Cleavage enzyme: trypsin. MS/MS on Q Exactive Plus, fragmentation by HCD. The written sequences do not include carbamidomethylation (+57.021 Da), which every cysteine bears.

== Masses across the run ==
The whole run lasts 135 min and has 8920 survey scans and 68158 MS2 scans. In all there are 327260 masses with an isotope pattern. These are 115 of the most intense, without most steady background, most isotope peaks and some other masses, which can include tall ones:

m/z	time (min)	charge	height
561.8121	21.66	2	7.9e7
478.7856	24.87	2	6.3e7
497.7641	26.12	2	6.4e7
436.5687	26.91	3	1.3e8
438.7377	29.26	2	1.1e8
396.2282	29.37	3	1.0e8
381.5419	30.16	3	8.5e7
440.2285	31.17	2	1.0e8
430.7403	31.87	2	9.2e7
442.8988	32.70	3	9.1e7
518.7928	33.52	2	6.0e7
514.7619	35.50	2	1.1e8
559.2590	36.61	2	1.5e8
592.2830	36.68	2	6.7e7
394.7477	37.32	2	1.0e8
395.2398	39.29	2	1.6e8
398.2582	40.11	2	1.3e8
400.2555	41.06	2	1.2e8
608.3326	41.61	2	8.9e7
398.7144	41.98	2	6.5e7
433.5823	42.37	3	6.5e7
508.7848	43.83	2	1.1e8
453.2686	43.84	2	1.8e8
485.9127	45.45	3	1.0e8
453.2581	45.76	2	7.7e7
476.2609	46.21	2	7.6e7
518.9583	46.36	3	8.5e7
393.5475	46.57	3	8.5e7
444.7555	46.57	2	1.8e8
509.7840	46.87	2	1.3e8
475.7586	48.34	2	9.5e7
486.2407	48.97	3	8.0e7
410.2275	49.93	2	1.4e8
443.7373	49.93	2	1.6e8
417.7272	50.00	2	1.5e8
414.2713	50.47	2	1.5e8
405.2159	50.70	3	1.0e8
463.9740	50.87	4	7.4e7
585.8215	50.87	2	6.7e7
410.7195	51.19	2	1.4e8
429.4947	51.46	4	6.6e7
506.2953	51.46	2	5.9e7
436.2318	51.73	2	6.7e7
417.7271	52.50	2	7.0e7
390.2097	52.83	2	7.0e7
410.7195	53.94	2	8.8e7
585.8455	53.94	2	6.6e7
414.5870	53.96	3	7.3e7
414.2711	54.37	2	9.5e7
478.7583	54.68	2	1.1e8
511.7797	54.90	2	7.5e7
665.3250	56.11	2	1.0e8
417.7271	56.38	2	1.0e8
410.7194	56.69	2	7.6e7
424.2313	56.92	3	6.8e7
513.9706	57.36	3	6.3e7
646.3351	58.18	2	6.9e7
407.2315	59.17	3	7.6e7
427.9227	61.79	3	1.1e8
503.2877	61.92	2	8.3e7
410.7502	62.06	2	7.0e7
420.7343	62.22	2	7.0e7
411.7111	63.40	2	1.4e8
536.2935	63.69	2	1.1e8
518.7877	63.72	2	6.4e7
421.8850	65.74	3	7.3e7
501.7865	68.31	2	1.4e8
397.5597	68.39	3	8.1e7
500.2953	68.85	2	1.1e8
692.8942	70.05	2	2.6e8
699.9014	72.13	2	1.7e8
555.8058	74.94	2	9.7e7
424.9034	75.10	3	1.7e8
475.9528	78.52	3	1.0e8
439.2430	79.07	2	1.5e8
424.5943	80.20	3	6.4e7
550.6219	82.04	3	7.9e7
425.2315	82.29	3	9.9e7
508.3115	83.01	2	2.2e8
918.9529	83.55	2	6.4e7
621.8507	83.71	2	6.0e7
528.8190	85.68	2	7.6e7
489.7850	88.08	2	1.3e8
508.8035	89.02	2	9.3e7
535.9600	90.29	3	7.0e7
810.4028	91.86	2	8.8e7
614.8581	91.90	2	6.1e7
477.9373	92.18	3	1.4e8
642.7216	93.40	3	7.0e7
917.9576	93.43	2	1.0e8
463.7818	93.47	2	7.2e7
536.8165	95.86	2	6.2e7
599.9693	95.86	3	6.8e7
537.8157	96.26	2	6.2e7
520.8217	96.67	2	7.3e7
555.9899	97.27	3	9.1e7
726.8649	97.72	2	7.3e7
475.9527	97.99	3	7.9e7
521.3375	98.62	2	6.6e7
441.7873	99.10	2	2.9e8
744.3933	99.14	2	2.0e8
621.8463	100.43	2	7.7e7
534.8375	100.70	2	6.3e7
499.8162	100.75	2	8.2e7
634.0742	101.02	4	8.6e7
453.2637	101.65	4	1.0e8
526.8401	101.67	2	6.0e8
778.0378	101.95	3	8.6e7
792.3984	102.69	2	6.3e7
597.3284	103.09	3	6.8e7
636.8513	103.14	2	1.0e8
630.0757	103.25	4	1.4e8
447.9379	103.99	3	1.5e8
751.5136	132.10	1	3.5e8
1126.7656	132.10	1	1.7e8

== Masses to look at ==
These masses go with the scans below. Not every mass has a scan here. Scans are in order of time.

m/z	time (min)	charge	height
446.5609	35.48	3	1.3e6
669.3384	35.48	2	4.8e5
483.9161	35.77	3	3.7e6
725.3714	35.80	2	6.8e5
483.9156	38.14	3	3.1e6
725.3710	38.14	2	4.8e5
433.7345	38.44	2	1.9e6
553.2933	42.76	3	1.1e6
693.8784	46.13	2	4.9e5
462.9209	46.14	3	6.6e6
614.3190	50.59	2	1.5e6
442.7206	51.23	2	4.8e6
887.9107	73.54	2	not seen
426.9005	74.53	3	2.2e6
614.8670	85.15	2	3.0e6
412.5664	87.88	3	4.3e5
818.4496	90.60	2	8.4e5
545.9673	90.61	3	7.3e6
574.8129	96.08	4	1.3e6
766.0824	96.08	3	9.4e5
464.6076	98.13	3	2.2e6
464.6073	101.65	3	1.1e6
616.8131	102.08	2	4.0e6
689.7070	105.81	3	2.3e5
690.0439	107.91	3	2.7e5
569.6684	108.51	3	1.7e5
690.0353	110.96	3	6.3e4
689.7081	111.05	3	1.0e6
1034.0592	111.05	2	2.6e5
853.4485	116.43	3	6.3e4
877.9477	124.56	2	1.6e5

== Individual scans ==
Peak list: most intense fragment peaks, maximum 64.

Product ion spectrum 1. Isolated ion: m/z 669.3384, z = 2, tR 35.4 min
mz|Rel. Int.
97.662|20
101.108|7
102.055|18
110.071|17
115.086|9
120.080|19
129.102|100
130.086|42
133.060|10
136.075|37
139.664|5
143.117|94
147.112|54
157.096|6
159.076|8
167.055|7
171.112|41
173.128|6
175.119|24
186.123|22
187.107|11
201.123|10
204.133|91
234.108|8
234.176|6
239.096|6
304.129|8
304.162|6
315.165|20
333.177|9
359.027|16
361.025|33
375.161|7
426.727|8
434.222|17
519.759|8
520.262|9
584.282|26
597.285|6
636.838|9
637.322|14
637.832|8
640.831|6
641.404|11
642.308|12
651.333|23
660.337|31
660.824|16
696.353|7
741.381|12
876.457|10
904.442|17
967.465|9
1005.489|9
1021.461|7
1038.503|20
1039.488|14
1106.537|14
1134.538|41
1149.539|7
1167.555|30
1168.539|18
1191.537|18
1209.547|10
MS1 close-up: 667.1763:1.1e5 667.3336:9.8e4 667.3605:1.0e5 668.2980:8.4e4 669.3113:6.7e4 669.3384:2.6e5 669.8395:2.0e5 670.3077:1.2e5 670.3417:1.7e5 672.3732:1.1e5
Potential peptides:
#1 GIEAN(deam)RVYTEGK - firm, 99%
Peak assignments: 129.102 (y1-18); 143.117 (a2); 204.133 (y2); 147.112 (y1); 130.086 (y1-17); 171.112 (b2); 1134.538 (b10); 136.075 (imm Y); 660.337 (parent-18^2+); 1167.555 (y10); 584.282 (y10^2+); 186.123 (y2-18); 1038.503 (y9); 315.165 (y3-18); 1191.537 (b11); 102.055 (imm E); 434.222 (y4); 904.442 (b8); 660.824 (parent-17^2+); 1106.537 (a10); 741.381 (b7); 642.308 (b6); 187.107 (y2-17); 876.457 (a8); 1005.489 (b9); 967.465 (y8); 333.177 (y3); 520.262 (y9^2+ isotope); 426.727 (y7^2+); 519.759 (y9^2+); 696.353 (y6); 101.108 (imm K); 1149.539 (y10-18); 640.831 (y11^2+); 597.285 (y5)

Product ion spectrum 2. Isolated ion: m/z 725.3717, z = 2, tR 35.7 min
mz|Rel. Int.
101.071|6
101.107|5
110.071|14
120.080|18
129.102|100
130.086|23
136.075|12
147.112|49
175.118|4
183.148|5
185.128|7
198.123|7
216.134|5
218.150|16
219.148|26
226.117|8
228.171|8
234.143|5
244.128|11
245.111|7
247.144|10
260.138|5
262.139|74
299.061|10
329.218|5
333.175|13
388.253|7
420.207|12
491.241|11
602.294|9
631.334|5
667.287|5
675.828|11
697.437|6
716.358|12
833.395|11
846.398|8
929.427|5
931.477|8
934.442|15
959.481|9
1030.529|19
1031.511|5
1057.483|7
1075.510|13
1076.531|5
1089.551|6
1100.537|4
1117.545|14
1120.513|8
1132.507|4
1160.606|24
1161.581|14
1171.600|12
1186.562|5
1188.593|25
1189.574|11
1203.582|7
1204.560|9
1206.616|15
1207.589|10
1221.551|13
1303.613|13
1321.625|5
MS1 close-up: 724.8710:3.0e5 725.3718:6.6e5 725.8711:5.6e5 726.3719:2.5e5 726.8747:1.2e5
Potential peptides:
#1 VFQGEREIASAN(deam)K - firm, 99%
Peak assignments: 129.102 (y1-18); 262.139 (y2); 147.112 (y1); 219.148 (a2); 1188.593 (b11); 130.086 (y1-17); 1030.529 (b9); 120.080 (imm F); 1117.545 (b10); 333.175 (y3); 1303.613 (b12); 1075.510 (y10); 420.207 (y4); 716.358 (parent-18^2+); 491.241 (y5); 675.828 (y12^2+); 244.128 (y2-18); 247.144 (b2); 959.481 (b8); 602.294 (y11^2+); 846.398 (b7); 185.128 (internal IA); 1203.582 (y11); 245.111 (y2-17); 101.071 (imm Q); 1089.551 (a10); 101.107 (imm K); 1186.562 (y11-17); 1100.537 (b10-17)

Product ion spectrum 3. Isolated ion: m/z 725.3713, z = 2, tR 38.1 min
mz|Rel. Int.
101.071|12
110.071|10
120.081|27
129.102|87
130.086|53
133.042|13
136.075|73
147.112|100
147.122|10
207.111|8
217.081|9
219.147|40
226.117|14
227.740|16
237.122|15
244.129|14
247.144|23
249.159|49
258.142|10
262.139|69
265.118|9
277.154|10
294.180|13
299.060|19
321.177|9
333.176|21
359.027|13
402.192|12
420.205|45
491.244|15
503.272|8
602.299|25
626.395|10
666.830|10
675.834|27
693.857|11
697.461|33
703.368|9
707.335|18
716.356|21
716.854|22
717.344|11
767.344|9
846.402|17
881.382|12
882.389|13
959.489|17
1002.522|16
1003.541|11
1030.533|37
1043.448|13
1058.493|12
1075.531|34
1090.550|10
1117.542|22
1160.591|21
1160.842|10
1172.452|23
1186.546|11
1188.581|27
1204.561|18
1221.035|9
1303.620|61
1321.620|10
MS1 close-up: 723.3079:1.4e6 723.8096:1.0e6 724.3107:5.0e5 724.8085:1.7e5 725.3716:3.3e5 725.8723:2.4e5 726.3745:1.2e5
Same precursor as scan 2, but 2 min later. The peaks in common include that scan's y1, y2, y3, y4, y5, y10, y11^2+ and y12^2+.
Potential peptides:
#1 VFQGEREIASAN(deam)K - firm, 99%
Peak assignments: 147.112 (y1); 129.102 (y1-18); 262.139 (y2); 1303.620 (b12); 130.086 (y1-17); 420.205 (y4); 219.147 (a2); 1030.533 (b9); 1075.531 (y10); 675.834 (y12^2+); 120.081 (imm F); 602.299 (y11^2+); 247.144 (b2); 716.854 (parent-17^2+); 333.176 (y3); 716.356 (parent-18^2+); 846.402 (b7); 959.489 (b8); 491.244 (y5); 244.129 (y2-18); 101.071 (imm Q); 402.192 (y4-18); 666.830 (y12-18^2+)

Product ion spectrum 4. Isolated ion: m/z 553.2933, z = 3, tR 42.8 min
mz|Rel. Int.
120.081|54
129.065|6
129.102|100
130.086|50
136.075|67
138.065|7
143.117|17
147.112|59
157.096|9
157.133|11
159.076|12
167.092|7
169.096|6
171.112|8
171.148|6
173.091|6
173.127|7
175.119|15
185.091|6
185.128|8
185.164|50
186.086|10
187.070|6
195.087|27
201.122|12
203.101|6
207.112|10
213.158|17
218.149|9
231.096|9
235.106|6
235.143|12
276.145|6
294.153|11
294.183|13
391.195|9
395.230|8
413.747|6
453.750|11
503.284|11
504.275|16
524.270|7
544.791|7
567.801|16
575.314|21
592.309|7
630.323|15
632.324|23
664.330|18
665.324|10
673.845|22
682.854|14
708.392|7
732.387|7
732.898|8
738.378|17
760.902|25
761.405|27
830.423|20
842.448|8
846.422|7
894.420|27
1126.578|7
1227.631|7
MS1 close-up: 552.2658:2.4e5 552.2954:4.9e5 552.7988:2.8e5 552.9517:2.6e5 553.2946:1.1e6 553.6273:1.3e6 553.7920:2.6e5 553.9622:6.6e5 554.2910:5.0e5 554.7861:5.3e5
Potential peptides:
#1 HGVVTRQQVEETFK - firm, 99%
Peak assignments: 129.102 (y1-18); 147.112 (y1); 120.081 (imm F); 130.086 (y1-17); 195.087 (b2); 761.405 (b7-17); 760.902 (y13^2+); 632.324 (b11^2+); 673.845 (b12-18^2+); 567.801 (b10^2+); 682.854 (b12^2+); 294.183 (y2); 503.284 (b9^2+); 294.153 (b3); 453.750 (b8^2+); 395.230 (y3); 167.092 (a2); 524.270 (y4); 732.387 (y12^2+); 276.145 (b3-18)

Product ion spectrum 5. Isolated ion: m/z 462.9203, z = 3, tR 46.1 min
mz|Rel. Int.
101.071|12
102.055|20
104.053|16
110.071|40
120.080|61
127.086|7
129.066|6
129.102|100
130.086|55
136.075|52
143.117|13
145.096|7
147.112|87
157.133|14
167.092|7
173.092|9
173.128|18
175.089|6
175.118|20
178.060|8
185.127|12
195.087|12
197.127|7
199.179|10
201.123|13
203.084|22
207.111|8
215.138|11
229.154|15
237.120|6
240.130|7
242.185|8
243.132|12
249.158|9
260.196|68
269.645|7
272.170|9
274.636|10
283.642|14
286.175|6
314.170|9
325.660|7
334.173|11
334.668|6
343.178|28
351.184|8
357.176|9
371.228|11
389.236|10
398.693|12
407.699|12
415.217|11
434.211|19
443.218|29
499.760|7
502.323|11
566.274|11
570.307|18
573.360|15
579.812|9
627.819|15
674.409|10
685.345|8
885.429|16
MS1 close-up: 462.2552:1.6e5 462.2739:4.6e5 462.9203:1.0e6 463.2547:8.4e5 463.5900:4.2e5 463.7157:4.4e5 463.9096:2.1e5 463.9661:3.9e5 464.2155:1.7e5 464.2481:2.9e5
Potential peptides:
#1 GHRQSFTAIEIK - firm, 99%
Peak assignments: 129.102 (y1-18); 147.112 (y1); 260.196 (y2); 120.080 (imm F); 130.086 (y1-17); 110.071 (imm H); 443.218 (b8^2+); 102.055 (imm E); 434.211 (b8-18^2+); 885.429 (b8); 573.360 (y5); 283.642 (b5^2+); 157.133 (internal AI-28); 243.132 (internal IE); 101.071 (imm Q); 407.699 (b7^2+); 398.693 (b7-18^2+); 185.127 (internal AI); 195.087 (b2); 502.323 (y4); 371.228 (y3-18); 566.274 (b5); 215.138 (internal IE-28); 415.217 (internal TAIE); 674.409 (y6); 274.636 (b5-18^2+); 389.236 (y3); 314.170 (internal AIE); 357.176 (b6^2+); 173.092 (internal TA); 242.185 (y2-18); 351.184 (b3); 167.092 (a2); 145.096 (internal TA-28); 499.760 (b9^2+); 240.130 (b4^2+); 286.175 (internal TAI)

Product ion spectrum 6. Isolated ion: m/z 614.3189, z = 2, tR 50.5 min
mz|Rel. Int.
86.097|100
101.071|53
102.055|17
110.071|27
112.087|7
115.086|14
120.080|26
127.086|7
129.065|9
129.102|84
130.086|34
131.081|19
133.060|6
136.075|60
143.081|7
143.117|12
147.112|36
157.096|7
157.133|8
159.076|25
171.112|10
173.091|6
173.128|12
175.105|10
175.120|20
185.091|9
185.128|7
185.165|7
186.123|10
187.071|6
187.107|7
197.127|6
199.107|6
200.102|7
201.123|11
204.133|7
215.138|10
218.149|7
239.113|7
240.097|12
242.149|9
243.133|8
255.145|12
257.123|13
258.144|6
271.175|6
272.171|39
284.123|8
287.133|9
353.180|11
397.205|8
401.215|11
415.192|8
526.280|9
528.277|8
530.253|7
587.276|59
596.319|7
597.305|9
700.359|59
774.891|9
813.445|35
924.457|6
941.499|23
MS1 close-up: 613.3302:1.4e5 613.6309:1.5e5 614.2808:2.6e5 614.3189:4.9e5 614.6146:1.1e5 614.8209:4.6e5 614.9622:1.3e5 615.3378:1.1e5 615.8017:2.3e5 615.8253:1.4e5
Potential peptides:
#1 SAQQLLGEEPR - firm, 99%
Peak assignments: 86.097 (imm L/I); 587.276 (y5); 700.359 (y6); 101.071 (imm Q); 272.171 (y2); 813.445 (y7); 159.076 (b2); 941.499 (y8); 175.120 (y1); 131.081 (a2); 102.055 (imm E); 255.145 (y2-17); 401.215 (y3); 287.133 (b3); 526.280 (y9-18^2+); 528.277 (b5); 415.192 (b4); 112.087 (imm R-17); 530.253 (y4)

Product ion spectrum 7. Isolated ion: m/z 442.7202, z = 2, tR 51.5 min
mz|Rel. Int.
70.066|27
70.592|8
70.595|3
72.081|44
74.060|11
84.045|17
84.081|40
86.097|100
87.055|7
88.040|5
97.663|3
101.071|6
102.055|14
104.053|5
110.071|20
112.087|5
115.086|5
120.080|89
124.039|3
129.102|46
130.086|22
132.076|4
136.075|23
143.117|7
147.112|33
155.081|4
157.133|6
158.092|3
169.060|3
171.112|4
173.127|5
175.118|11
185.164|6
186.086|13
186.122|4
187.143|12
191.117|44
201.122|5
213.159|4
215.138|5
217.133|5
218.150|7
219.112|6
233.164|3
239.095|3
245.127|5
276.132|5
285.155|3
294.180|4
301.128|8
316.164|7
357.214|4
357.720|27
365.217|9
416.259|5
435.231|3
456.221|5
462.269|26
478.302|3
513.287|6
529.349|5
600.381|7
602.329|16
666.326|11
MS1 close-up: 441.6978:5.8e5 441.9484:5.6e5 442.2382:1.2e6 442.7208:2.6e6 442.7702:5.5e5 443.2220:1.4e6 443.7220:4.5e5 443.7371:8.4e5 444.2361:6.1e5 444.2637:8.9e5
Potential peptides:
#1 AFGM(ox)PFAK - good, 85%
#2 other - speculative, 15%
Peak assignments: 120.080 (imm F); 129.102 (y1-18); 191.117 (a2); 84.081 (imm K-17); 147.112 (y1); 70.066 (imm P); 462.269 (y4); 130.086 (y1-17); 602.329 (y6-64); 666.326 (y6); 365.217 (y3); 218.150 (y2); 316.164 (internal PFA); 219.112 (b2); 201.122 (y2-17); 276.132 (b3); 456.221 (b5-64); 104.053 (imm M)

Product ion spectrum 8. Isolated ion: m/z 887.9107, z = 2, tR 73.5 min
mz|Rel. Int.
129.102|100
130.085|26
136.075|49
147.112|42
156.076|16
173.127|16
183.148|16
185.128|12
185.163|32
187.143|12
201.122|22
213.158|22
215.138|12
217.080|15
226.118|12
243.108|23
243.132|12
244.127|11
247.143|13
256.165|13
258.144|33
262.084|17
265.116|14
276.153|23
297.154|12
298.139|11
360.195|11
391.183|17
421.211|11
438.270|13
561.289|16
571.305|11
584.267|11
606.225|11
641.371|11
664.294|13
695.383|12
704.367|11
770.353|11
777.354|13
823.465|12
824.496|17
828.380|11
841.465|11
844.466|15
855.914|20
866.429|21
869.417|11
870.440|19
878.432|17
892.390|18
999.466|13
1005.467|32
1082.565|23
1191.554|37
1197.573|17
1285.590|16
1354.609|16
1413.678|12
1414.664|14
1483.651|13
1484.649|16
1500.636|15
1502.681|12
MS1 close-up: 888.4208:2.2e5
Potential peptides:
#1 KYEYWLN(deam)SEAVDEK - firm, 99%
Peak assignments: 129.102 (y1-18); 136.075 (imm Y); 147.112 (y1); 1191.554 (y10); 258.144 (y2-18); 1005.467 (y9); 130.085 (y1-17); 276.153 (y2); 892.390 (y8); 391.183 (y3); 1285.590 (b10); 561.289 (y5); 1354.609 (y11); 1484.649 (y12 isotope); 1483.651 (y12); 777.354 (y7); 584.267 (b4); 770.353 (b5); 421.211 (b3)

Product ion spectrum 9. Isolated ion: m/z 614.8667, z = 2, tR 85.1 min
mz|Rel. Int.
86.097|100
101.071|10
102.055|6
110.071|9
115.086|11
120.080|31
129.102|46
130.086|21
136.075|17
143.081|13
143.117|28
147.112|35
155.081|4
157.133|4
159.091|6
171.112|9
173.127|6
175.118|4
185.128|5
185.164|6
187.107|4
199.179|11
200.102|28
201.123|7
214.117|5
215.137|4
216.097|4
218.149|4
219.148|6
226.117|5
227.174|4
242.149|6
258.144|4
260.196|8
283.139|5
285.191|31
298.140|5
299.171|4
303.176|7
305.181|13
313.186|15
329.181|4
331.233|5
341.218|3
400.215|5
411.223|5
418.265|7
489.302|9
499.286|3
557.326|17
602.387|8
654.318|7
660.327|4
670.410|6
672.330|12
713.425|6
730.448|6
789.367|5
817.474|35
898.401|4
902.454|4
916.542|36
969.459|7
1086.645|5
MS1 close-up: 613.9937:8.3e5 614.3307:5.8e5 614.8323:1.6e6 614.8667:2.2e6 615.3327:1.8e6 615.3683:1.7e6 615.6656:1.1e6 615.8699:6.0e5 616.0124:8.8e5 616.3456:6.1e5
Potential peptides:
#1 AAGIVSQLALSAK - firm, 99%
Peak assignments: 86.097 (imm L/I); 129.102 (y1-18); 916.542 (y9); 147.112 (y1); 817.474 (y8); 285.191 (a4); 143.117 (internal GI-28); 200.102 (b3); 130.086 (y1-17); 313.186 (b4); 143.081 (b2); 305.181 (y3); 115.086 (a2); 101.071 (imm Q); 171.112 (internal GI); 489.302 (y5); 602.387 (y6); 418.265 (y4); 201.123 (y2-17); 242.149 (internal QL); 730.448 (y7); 185.128 (internal LA); 400.215 (internal SQLA); 1086.645 (y11); 157.133 (internal LA-28); 187.107 (internal VS); 216.097 (internal SQ); 218.149 (y2); 329.181 (internal SQL); 499.286 (b6); 341.218 (internal AGIV)

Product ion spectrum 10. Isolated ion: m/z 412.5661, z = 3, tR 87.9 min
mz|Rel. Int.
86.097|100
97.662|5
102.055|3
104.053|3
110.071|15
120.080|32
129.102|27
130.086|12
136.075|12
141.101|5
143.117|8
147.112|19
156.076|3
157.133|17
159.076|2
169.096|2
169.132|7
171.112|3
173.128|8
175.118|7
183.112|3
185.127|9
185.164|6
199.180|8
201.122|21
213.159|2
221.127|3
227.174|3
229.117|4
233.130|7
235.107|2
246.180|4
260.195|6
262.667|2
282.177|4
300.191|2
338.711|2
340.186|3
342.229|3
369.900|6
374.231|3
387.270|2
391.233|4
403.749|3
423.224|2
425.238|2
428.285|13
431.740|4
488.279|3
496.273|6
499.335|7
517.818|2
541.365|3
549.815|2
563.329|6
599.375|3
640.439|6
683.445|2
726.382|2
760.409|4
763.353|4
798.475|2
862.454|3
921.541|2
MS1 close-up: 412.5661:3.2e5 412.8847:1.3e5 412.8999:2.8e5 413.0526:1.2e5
Potential peptides:
#1 M(ox)LLDALM(ox)RIK - good, 90%
Peak assignments: 86.097 (imm L/I); 129.102 (y1-18); 147.112 (y1); 130.086 (y1-17); 233.130 (a2); 499.335 (y4-64); 496.273 (b5-64); 260.195 (y2); 563.329 (y4); 391.233 (parent-64^3+); 431.740 (y7^2+); 374.231 (y6^2+); 104.053 (imm M); 488.279 (y8^2+); 342.229 (y6-64^2+); 798.475 (y7-64); 425.238 (b4-64); 423.224 (y7-17^2+); 338.711 (y5^2+)

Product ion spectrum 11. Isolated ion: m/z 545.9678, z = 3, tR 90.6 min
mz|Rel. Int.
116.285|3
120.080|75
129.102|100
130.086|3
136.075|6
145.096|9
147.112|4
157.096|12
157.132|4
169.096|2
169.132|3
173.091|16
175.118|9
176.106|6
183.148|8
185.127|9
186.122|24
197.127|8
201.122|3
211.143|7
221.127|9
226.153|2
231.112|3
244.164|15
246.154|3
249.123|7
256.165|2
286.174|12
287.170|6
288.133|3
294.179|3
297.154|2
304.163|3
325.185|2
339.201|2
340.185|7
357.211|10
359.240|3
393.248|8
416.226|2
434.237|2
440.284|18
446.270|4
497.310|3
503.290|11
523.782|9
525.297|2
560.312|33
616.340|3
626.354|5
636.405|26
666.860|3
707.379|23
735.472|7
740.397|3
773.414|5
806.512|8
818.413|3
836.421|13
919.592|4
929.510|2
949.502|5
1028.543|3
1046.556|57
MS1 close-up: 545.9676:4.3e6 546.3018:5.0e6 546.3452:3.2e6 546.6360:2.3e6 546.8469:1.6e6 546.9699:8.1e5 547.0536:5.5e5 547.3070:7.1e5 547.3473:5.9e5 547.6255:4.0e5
Potential peptides:
#1 GVFTGKPLEFGGSLAR - firm, 99%
Peak assignments: 129.102 (a2); 120.080 (imm F); 1046.556 (y10); 560.312 (y6); 186.122 (internal GK); 707.379 (y7); 836.421 (y8); 157.096 (b2); 503.290 (y5); 221.127 (internal FT-28); 175.118 (y1); 523.782 (y10^2+); 185.127 (internal LA); 183.148 (internal PL-28); 249.123 (internal FT); 211.143 (internal PL); 340.185 (internal PLE); 287.170 (internal TGK); 949.502 (y9); 157.132 (internal LA-28); 446.270 (y4); 246.154 (y2); 231.112 (internal FT-18); 666.860 (y13^2+); 818.413 (y8-18); 1028.543 (y10-18); 740.397 (y14^2+); 201.122 (internal SL); 616.340 (y12^2+); 359.240 (y3); 304.163 (b3); 434.237 (internal FTGK); 226.153 (internal KP); 929.510 (b9)

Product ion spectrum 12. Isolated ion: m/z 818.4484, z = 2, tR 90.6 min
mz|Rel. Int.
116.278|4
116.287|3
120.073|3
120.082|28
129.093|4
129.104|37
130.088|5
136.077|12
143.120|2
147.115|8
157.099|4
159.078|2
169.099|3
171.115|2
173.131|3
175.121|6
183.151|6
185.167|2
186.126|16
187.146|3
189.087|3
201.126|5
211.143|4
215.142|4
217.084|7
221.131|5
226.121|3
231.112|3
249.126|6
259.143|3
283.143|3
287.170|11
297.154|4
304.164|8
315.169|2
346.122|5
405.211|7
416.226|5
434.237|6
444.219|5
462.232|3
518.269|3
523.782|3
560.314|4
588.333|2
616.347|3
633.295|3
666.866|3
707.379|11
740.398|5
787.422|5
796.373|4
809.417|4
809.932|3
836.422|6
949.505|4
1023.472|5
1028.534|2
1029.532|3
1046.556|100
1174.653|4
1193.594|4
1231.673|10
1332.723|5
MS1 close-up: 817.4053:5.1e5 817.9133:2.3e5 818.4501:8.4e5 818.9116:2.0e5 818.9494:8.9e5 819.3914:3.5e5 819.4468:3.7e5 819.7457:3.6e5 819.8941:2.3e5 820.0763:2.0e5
Same neutral mass as scan 11, at another charge and at about the same time. Recurring here: scan 11's y7, y8, y9, y10, y10^2+, y12^2+, y13^2+ and y14^2+.
Potential peptides:
#1 GVFTGKPLEFGGSLAR - firm, 99%
Peak assignments: 1046.556 (y10); 129.104 (a2); 120.082 (imm F); 287.170 (internal TGK); 707.379 (y7); 1231.673 (y12); 304.164 (b3); 405.211 (b4); 836.422 (y8); 175.121 (y1); 434.237 (a5); 740.398 (y14^2+); 444.219 (b5-18); 1332.723 (y13); 560.314 (y6); 949.505 (y9); 157.099 (b2); 211.143 (internal PL); 1174.653 (y11); 1029.532 (y10-17); 666.866 (y13^2+); 809.932 (parent-17^2+); 523.782 (y10^2+); 462.232 (b5); 616.347 (y12^2+)

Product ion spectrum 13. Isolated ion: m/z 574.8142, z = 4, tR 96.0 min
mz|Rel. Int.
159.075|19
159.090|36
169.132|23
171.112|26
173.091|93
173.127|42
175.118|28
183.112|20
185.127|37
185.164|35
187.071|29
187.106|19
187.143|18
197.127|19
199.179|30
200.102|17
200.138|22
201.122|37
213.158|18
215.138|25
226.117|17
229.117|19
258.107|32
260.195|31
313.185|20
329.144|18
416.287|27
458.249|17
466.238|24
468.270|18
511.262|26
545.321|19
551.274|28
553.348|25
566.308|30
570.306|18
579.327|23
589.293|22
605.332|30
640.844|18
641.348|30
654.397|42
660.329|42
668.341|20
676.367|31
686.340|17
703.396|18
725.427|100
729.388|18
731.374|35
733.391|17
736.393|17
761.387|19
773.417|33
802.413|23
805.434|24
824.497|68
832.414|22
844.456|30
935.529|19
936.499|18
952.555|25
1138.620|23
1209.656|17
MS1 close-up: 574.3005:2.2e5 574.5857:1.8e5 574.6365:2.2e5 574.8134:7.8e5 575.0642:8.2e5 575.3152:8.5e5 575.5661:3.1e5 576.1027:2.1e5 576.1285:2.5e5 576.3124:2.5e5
Potential peptides:
#1 TAPSKFEALAAADAQVATHGVLK - firm, 99%
Peak assignments: 725.427 (y7); 173.091 (b2); 824.497 (y8); 660.329 (internal PSKFEA); 654.397 (y6); 258.107 (internal AAD); 260.195 (y2); 676.367 (y14^2+); 605.332 (y12^2+); 416.287 (y4); 952.555 (y9); 553.348 (y5); 1138.620 (y11); 589.293 (internal PSKFE); 832.414 (b8); 313.185 (internal PSK); 761.387 (b7); 935.529 (y9-17); 468.270 (y9-17^2+); 570.306 (parent-18^4+); 329.144 (internal AAAD); 640.844 (y13^2+); 1209.656 (y12); 733.391 (a7)

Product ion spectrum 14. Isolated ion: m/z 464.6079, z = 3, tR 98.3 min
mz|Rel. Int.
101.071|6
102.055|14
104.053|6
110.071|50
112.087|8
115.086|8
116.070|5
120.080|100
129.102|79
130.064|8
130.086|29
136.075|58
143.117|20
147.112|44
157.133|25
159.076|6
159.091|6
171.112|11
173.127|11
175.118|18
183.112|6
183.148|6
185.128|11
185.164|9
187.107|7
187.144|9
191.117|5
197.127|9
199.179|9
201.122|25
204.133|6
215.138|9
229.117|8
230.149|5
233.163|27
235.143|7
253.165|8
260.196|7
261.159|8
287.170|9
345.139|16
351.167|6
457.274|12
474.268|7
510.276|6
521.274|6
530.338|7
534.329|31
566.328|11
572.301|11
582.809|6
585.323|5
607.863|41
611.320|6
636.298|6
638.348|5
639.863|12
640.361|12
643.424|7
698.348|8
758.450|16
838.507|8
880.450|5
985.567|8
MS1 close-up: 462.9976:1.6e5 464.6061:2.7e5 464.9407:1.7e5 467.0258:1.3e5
Potential peptides:
#1 IFIRILN(deam)GLGM(ox)K - firm, 99%
Peak assignments: 120.080 (imm F); 129.102 (y1-18); 147.112 (y1); 607.863 (y11-64^2+); 534.329 (y10-64^2+); 130.086 (y1-17); 233.163 (a2); 640.361 (y11^2+ isotope); 639.863 (y11^2+); 457.274 (y5-64); 566.328 (y10^2+); 572.301 (y6-64); 287.170 (y3-64); 112.087 (imm R-17); 261.159 (b2); 530.338 (b4); 643.424 (b5); 351.167 (y3); 636.298 (y6); 521.274 (y5); 104.053 (imm M); 230.149 (y2-64)

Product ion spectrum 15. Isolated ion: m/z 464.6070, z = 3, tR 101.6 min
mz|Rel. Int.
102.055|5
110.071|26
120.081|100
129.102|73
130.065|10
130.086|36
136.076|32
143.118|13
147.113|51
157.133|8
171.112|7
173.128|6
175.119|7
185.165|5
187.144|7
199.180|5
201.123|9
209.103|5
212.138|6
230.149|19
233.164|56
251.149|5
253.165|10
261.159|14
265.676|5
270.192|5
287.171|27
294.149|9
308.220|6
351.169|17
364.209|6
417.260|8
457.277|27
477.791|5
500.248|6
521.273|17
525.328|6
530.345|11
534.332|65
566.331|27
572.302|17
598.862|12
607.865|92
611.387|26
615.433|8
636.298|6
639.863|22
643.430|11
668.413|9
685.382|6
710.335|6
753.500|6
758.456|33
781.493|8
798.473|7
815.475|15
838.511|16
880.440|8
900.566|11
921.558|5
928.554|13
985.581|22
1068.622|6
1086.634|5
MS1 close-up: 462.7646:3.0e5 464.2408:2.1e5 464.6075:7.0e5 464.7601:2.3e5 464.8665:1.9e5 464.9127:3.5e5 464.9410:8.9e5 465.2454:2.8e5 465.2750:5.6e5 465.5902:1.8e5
Same precursor as scan 14, but 3 min later. Shared peaks include that scan's b4, b5, y1, y3, y5, y6, y10^2+ and y11^2+.
Potential peptides:
#1 IFIRILN(deam)GLGM(ox)K - firm, 99%
Peak assignments: 120.081 (imm F); 607.865 (y11-64^2+); 129.102 (y1-18); 534.332 (y10-64^2+); 233.164 (a2); 147.113 (y1); 130.086 (y1-17); 287.171 (y3-64); 457.277 (y5-64); 566.331 (y10^2+); 639.863 (y11^2+); 230.149 (y2-64); 521.273 (y5); 351.169 (y3); 572.302 (y6-64); 261.159 (b2); 928.554 (b8); 530.345 (b4); 643.430 (b5); 900.566 (a8); 294.149 (y2); 417.260 (internal FIR); 615.433 (a5); 798.473 (y8-64); 685.382 (y7-64); 636.298 (y6); 265.676 (b4^2+)

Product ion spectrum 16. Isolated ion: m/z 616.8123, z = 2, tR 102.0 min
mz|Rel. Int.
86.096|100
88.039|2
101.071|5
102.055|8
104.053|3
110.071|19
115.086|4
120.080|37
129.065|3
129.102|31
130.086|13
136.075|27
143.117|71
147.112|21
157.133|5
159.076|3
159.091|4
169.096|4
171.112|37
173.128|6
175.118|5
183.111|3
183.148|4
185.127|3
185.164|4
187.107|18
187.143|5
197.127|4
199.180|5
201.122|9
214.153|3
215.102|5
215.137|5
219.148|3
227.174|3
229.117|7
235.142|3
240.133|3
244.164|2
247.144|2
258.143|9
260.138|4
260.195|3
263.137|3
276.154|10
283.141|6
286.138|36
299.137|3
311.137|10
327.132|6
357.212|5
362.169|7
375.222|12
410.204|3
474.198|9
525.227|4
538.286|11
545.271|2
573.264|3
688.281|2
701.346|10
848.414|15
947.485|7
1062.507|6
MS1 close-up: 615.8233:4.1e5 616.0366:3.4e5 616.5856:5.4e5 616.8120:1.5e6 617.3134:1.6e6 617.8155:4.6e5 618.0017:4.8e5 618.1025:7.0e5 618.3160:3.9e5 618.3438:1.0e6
Potential peptides:
#1 GLDVFYYVEK - firm, 99%
Peak assignments: 86.096 (imm L/I); 143.117 (a2); 171.112 (b2); 120.080 (imm F); 286.138 (b3); 129.102 (y1-18); 136.075 (imm Y); 147.112 (y1); 187.107 (internal DV-28); 848.414 (y6); 130.086 (y1-17); 375.222 (y3); 538.286 (y4); 276.154 (y2); 701.346 (y5); 311.137 (internal FY); 258.143 (a3); 474.198 (internal FYY); 201.122 (internal LD-28); 102.055 (imm E); 362.169 (internal DVF); 229.117 (internal LD); 947.485 (y7); 283.141 (internal FY-28); 1062.507 (y8); 327.132 (internal YY); 215.102 (internal DV); 357.212 (y3-18); 263.137 (internal YV); 235.142 (internal YV-28); 410.204 (internal VFY); 299.137 (internal YY-28); 219.148 (internal VF-28); 573.264 (internal VFYY); 247.144 (internal VF); 88.039 (imm D)

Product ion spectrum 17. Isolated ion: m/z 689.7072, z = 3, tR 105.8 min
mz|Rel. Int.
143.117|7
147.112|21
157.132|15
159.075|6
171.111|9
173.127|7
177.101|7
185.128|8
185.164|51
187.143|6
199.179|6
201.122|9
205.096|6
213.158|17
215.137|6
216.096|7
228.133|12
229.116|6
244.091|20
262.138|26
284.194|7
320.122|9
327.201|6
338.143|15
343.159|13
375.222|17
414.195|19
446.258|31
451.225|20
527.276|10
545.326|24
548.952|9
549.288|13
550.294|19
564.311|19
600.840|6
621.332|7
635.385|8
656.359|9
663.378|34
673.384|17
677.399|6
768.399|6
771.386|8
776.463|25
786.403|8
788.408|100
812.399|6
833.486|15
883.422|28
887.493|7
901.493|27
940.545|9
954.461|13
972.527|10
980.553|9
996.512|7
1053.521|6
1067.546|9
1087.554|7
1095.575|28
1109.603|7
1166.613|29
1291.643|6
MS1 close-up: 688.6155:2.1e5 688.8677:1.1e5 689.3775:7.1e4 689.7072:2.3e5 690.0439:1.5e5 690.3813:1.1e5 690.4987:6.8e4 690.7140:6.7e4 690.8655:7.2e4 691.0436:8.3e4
Potential peptides:
#1 VIAEHLIGFDALDQVAIDK - firm, 99%
Peak assignments: 788.408 (y7); 185.164 (a2); 663.378 (b6); 446.258 (y4); 1166.613 (b11); 1095.575 (b10); 901.493 (y8); 262.138 (y2); 776.463 (b7); 545.326 (y5); 147.112 (y1); 244.091 (internal DQ); 451.225 (internal IAEH); 414.195 (internal DQVA); 550.294 (b5); 213.158 (b2); 673.384 (y6); 375.222 (y3); 157.132 (internal IA-28); 833.486 (b8); 338.143 (internal AEH); 343.159 (internal DQV); 228.133 (internal QV); 972.527 (y9); 656.359 (y6-17); 171.111 (internal IG); 320.122 (internal GFD); 980.553 (b9); 201.122 (internal LD-28); 635.385 (a6); 771.386 (y7-17); 185.128 (internal IA); 143.117 (internal IG-28); 1087.554 (y10); 216.096 (internal DQ-28); 284.194 (b3); 177.101 (internal GF-28); 205.096 (internal GF); 229.116 (internal LD); 1291.643 (y12)

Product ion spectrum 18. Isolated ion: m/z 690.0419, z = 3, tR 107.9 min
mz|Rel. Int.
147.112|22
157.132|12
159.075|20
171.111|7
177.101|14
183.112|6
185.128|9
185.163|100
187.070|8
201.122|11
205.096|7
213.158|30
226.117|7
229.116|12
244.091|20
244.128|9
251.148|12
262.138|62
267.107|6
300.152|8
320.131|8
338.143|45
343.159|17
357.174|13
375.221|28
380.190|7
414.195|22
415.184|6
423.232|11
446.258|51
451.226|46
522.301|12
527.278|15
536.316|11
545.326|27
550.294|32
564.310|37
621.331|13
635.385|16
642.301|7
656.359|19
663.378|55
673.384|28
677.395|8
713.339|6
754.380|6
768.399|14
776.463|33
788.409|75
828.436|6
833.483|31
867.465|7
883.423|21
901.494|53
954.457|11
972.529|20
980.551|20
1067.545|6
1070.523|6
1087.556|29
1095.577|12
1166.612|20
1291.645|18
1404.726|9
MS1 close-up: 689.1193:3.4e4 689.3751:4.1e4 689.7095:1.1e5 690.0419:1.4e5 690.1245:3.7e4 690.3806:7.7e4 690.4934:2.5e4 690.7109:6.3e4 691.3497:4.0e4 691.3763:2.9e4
Potential peptides:
#1 VIAEHLIGFDALDQVAIDK with an M+1 precursor - firm, 99%
Peak assignments: 185.163 (a2); 788.409 (y7); 262.138 (y2); 663.378 (b6); 901.494 (y8); 446.258 (y4); 451.226 (internal IAEH); 338.143 (internal AEH); 776.463 (b7); 550.294 (b5); 833.483 (b8); 213.158 (b2); 1087.556 (y10); 673.384 (y6); 375.221 (y3); 545.326 (y5); 414.195 (internal DQVA); 147.112 (y1); 159.075 (internal DA-28); 1166.612 (b11); 244.091 (internal DQ); 972.529 (y9); 980.551 (b9); 656.359 (y6-17); 1291.645 (y12); 343.159 (internal DQV); 635.385 (a6); 177.101 (internal GF-28); 357.174 (internal LDQ); 229.116 (internal LD); 522.301 (a5); 157.132 (internal IA-28); 1095.577 (b10); 251.148 (internal HL); 201.122 (internal LD-28); 185.128 (internal IA); 1404.726 (y13); 244.128 (y2-18); 187.070 (internal DA); 300.152 (internal DAL); 320.131 (internal AEH-18); 205.096 (internal GF); 380.190 (internal EHL); 171.111 (internal IG); 267.107 (internal EH); 1070.523 (y10-17)

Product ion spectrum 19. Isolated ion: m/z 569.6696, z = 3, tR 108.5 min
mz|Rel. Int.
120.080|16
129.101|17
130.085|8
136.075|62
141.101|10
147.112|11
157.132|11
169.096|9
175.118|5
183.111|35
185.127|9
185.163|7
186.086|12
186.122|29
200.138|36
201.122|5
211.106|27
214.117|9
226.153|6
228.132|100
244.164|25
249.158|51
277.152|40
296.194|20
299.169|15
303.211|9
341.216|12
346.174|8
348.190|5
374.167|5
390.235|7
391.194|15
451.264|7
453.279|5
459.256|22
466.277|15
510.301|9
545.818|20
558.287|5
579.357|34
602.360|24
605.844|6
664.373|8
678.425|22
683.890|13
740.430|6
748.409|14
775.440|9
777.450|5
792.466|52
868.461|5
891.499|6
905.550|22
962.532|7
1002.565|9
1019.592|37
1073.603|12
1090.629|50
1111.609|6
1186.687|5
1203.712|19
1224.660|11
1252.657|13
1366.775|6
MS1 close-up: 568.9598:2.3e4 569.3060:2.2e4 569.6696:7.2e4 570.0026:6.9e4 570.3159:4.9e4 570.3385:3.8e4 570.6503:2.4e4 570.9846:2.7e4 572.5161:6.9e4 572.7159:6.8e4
Potential peptides:
#1 LNLYLANLNVLYRK - firm, 99%
Peak assignments: 228.132 (b2); 136.075 (imm Y); 792.466 (y6); 249.158 (internal LY-28); 1090.629 (y9); 277.152 (internal LY); 1019.592 (y8); 200.138 (a2); 579.357 (y4); 186.122 (internal NV-28); 211.106 (b2-17); 602.360 (y10^2+); 678.425 (y5); 905.550 (y7); 545.818 (y9^2+); 1203.712 (y10); 129.101 (y1-18); 299.169 (internal LAN); 466.277 (y3); 391.194 (internal NLY); 683.890 (y11^2+); 1073.603 (y9-17); 186.086 (internal AN); 341.216 (b3); 147.112 (y1); 157.132 (internal LA-28); 214.117 (internal NV); 775.440 (y6-17); 1002.565 (y8-17); 510.301 (y8^2+); 185.127 (internal LA); 303.211 (y2); 130.085 (y1-17); 390.235 (internal LYL); 1111.609 (b10-17); 740.430 (y12^2+); 1366.775 (y11); 348.190 (internal YLA); 453.279 (y7^2+); 1186.687 (y10-17)

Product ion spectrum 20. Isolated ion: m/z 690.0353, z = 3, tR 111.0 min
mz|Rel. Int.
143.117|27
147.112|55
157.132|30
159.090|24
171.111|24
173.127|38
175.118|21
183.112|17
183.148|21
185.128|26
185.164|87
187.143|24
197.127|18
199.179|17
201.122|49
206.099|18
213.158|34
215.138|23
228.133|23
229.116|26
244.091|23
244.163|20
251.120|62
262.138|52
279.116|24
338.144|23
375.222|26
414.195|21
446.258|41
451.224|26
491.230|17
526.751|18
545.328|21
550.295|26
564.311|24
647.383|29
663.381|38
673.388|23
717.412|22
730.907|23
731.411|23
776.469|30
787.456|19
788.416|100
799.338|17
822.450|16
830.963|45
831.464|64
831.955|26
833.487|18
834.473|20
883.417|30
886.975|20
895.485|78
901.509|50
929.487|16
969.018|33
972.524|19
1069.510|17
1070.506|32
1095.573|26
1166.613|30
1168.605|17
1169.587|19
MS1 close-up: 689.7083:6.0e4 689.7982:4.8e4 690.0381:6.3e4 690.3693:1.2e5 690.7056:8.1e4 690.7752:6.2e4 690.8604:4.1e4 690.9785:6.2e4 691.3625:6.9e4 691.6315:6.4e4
Potential peptides:
#1 VIAEHLIGFDALDQVAIDK with an M+1 precursor - good, 90%
Peak assignments: 788.416 (y7); 185.164 (a2); 147.112 (y1); 262.138 (y2); 901.509 (y8); 446.258 (y4); 663.381 (b6); 213.158 (b2); 776.469 (b7); 1166.613 (b11); 451.224 (internal IAEH); 1095.573 (b10); 375.222 (y3); 550.295 (b5); 338.144 (internal AEH); 673.388 (y6); 545.328 (y5); 414.195 (internal DQVA); 972.524 (y9); 833.487 (b8)

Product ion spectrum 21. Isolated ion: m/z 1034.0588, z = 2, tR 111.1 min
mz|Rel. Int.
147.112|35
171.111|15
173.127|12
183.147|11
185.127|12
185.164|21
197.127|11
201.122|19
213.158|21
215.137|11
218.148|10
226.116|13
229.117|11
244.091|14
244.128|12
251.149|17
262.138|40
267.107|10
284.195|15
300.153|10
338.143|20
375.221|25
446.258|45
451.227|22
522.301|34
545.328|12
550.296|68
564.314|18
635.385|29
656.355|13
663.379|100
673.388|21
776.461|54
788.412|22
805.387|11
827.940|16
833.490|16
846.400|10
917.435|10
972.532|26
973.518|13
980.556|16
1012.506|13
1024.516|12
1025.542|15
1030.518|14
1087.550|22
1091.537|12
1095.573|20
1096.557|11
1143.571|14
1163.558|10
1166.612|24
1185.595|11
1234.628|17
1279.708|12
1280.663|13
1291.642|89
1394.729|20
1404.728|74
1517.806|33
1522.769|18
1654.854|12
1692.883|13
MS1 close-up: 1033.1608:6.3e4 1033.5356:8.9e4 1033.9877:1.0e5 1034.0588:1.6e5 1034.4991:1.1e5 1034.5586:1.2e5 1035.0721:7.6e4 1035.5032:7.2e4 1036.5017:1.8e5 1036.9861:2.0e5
The same neutral mass as scan 17, in a different charge state, but 5 min later. The peaks in common include that scan's y3, y4, y5, y6, y7, y9, y10 and y12.
Potential peptides:
#1 VIAEHLIGFDALDQVAIDK - firm, 99%
Peak assignments: 663.379 (b6); 1291.642 (y12); 1404.728 (y13); 550.296 (b5); 776.461 (b7); 446.258 (y4); 262.138 (y2); 147.112 (y1); 522.301 (a5); 1517.806 (y14); 635.385 (a6); 972.532 (y9); 375.221 (y3); 1166.612 (b11); 451.227 (internal IAEH); 788.412 (y7); 1087.550 (y10); 185.164 (a2); 673.388 (y6); 213.158 (b2); 1095.573 (b10); 338.143 (internal AEH); 1394.729 (b13); 201.122 (internal LD-28); 1522.769 (b14); 251.149 (internal HL); 1234.628 (y11); 833.490 (b8); 827.940 (y15^2+); 980.556 (b9); 171.111 (internal IG); 1025.542 (parent-17^2+); 284.195 (b3); 244.091 (internal DQ); 1692.883 (b16); 656.355 (y6-17); 1279.708 (b12); 1654.854 (y15); 185.127 (internal IA); 244.128 (y2-18); 545.328 (y5); 229.117 (internal LD); 300.153 (internal DAL); 267.107 (internal EH)

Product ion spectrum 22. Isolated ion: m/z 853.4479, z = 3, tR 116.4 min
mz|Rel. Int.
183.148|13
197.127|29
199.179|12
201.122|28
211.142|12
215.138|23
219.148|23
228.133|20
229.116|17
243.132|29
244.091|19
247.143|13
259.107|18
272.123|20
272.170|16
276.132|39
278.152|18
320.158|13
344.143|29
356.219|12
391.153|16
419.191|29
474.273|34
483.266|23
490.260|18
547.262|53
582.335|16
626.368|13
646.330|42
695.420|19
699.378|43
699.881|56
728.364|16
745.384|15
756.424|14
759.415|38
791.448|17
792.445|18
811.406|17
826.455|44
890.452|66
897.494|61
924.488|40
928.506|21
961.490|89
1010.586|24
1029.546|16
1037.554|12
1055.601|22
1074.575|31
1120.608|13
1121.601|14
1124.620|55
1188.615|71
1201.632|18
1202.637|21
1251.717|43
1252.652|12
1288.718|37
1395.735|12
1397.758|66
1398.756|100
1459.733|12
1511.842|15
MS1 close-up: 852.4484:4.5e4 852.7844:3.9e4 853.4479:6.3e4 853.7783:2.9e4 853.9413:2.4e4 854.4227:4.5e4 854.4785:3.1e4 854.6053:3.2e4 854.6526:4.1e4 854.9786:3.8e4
Potential peptides:
#1 FQDQGN(deam)LEIIPVTATHGFLPVMK with an M+2 precursor - tentative, 45%
#2 FQDQGNLEIIPVTATHGFLPVMK with an M+3 precursor - speculative, 30%
#3 FQDQ(deam)GNLEIIPVTATHGFLPVMK with an M+2 precursor - speculative, 10%
The extra dalton could be deamidation or an isotope peak.
Peak assignments (top candidate): 1398.756 (y13 isotope); 1397.758 (y13); 699.881 (y13^2+ isotope); 699.378 (y13^2+); 276.132 (b2); 474.273 (y4); 1074.575 (y20-18^2+); 1202.637 (y11 isotope); 928.506 (y8); 278.152 (y2); 1201.632 (y11); 792.445 (y7 isotope); 259.107 (b2-17); 791.448 (y7); 1029.546 (y9); 391.153 (b3)

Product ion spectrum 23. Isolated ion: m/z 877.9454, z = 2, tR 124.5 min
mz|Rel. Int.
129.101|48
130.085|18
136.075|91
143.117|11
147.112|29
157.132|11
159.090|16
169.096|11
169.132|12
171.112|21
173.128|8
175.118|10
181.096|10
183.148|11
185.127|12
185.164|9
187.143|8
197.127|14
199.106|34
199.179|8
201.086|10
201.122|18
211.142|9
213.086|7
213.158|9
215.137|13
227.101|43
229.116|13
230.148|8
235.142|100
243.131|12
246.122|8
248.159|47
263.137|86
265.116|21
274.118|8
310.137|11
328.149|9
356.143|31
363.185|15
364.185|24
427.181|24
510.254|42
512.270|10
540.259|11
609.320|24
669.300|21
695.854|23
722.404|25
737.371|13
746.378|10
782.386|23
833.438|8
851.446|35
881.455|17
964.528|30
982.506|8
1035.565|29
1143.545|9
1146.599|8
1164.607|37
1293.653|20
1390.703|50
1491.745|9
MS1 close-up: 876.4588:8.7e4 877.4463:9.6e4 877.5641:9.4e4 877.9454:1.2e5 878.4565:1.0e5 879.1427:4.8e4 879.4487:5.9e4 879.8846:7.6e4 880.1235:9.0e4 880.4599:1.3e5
Potential peptides:
#1 VYTPEEALELVFDTK with an M+1 precursor - firm, 99%
Peak assignments: 235.142 (a2); 136.075 (imm Y); 263.137 (b2); 1390.703 (y12); 129.101 (y1-18); 248.159 (y2); 227.101 (internal PE); 510.254 (y4); 1164.607 (y10); 851.446 (y7); 199.106 (internal TP); 356.143 (internal PEE); 964.528 (y8); 1035.565 (y9); 147.112 (y1); 722.404 (y6); 609.320 (y5); 427.181 (internal PEEA); 364.185 (b3); 695.854 (y12^2+); 265.116 (internal YT); 171.112 (internal TP-28); 669.300 (internal PEEALE); 1293.653 (y11); 130.085 (y1-17); 363.185 (y3); 737.371 (y13-18^2+); 215.137 (internal LE-28); 243.131 (internal LE); 185.127 (internal AL); 310.137 (internal TPE-18); 540.259 (internal PEEAL); 157.132 (internal AL-28); 181.096 (internal TP-18); 201.086 (internal EA); 746.378 (y13^2+); 213.158 (internal LV); 328.149 (internal TPE); 185.164 (internal LV-28); 1491.745 (y13); 1146.599 (y10-18); 833.438 (y7-18); 230.148 (y2-18)

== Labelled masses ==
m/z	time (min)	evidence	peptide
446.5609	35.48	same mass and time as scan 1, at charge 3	GIEAN(deam)RVYTEGK
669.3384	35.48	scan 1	GIEAN(deam)RVYTEGK
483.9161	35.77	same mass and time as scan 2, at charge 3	VFQGEREIASAN(deam)K
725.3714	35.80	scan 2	VFQGEREIASAN(deam)K
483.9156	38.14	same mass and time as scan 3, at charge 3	VFQGEREIASAN(deam)K
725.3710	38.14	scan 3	VFQGEREIASAN(deam)K
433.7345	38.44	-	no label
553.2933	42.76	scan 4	HGVVTRQQVEETFK
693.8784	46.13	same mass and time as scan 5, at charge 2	GHRQSFTAIEIK
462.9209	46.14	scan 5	GHRQSFTAIEIK
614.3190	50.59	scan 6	SAQQLLGEEPR
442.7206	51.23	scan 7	AFGM(ox)PFAK
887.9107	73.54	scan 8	KYEYWLN(deam)SEAVDEK
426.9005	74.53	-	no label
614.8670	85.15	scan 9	AAGIVSQLALSAK
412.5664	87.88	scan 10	M(ox)LLDALM(ox)RIK
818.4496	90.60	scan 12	GVFTGKPLEFGGSLAR
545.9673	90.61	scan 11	GVFTGKPLEFGGSLAR
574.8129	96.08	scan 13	TAPSKFEALAAADAQVATHGVLK
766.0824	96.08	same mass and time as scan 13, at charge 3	TAPSKFEALAAADAQVATHGVLK
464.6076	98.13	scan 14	IFIRILN(deam)GLGM(ox)K
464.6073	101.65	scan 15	IFIRILN(deam)GLGM(ox)K
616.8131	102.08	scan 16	GLDVFYYVEK
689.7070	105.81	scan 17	VIAEHLIGFDALDQVAIDK
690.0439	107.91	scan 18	VIAEHLIGFDALDQVAIDK with an M+1 precursor
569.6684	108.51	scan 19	LNLYLANLNVLYRK
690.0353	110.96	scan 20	VIAEHLIGFDALDQVAIDK with an M+1 precursor
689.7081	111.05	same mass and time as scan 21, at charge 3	VIAEHLIGFDALDQVAIDK
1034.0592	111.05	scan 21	VIAEHLIGFDALDQVAIDK
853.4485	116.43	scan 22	FQDQGN(deam)LEIIPVTATHGFLPVMK with an M+2 precursor (uncertain)
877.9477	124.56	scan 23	VYTPEEALELVFDTK with an M+1 precursor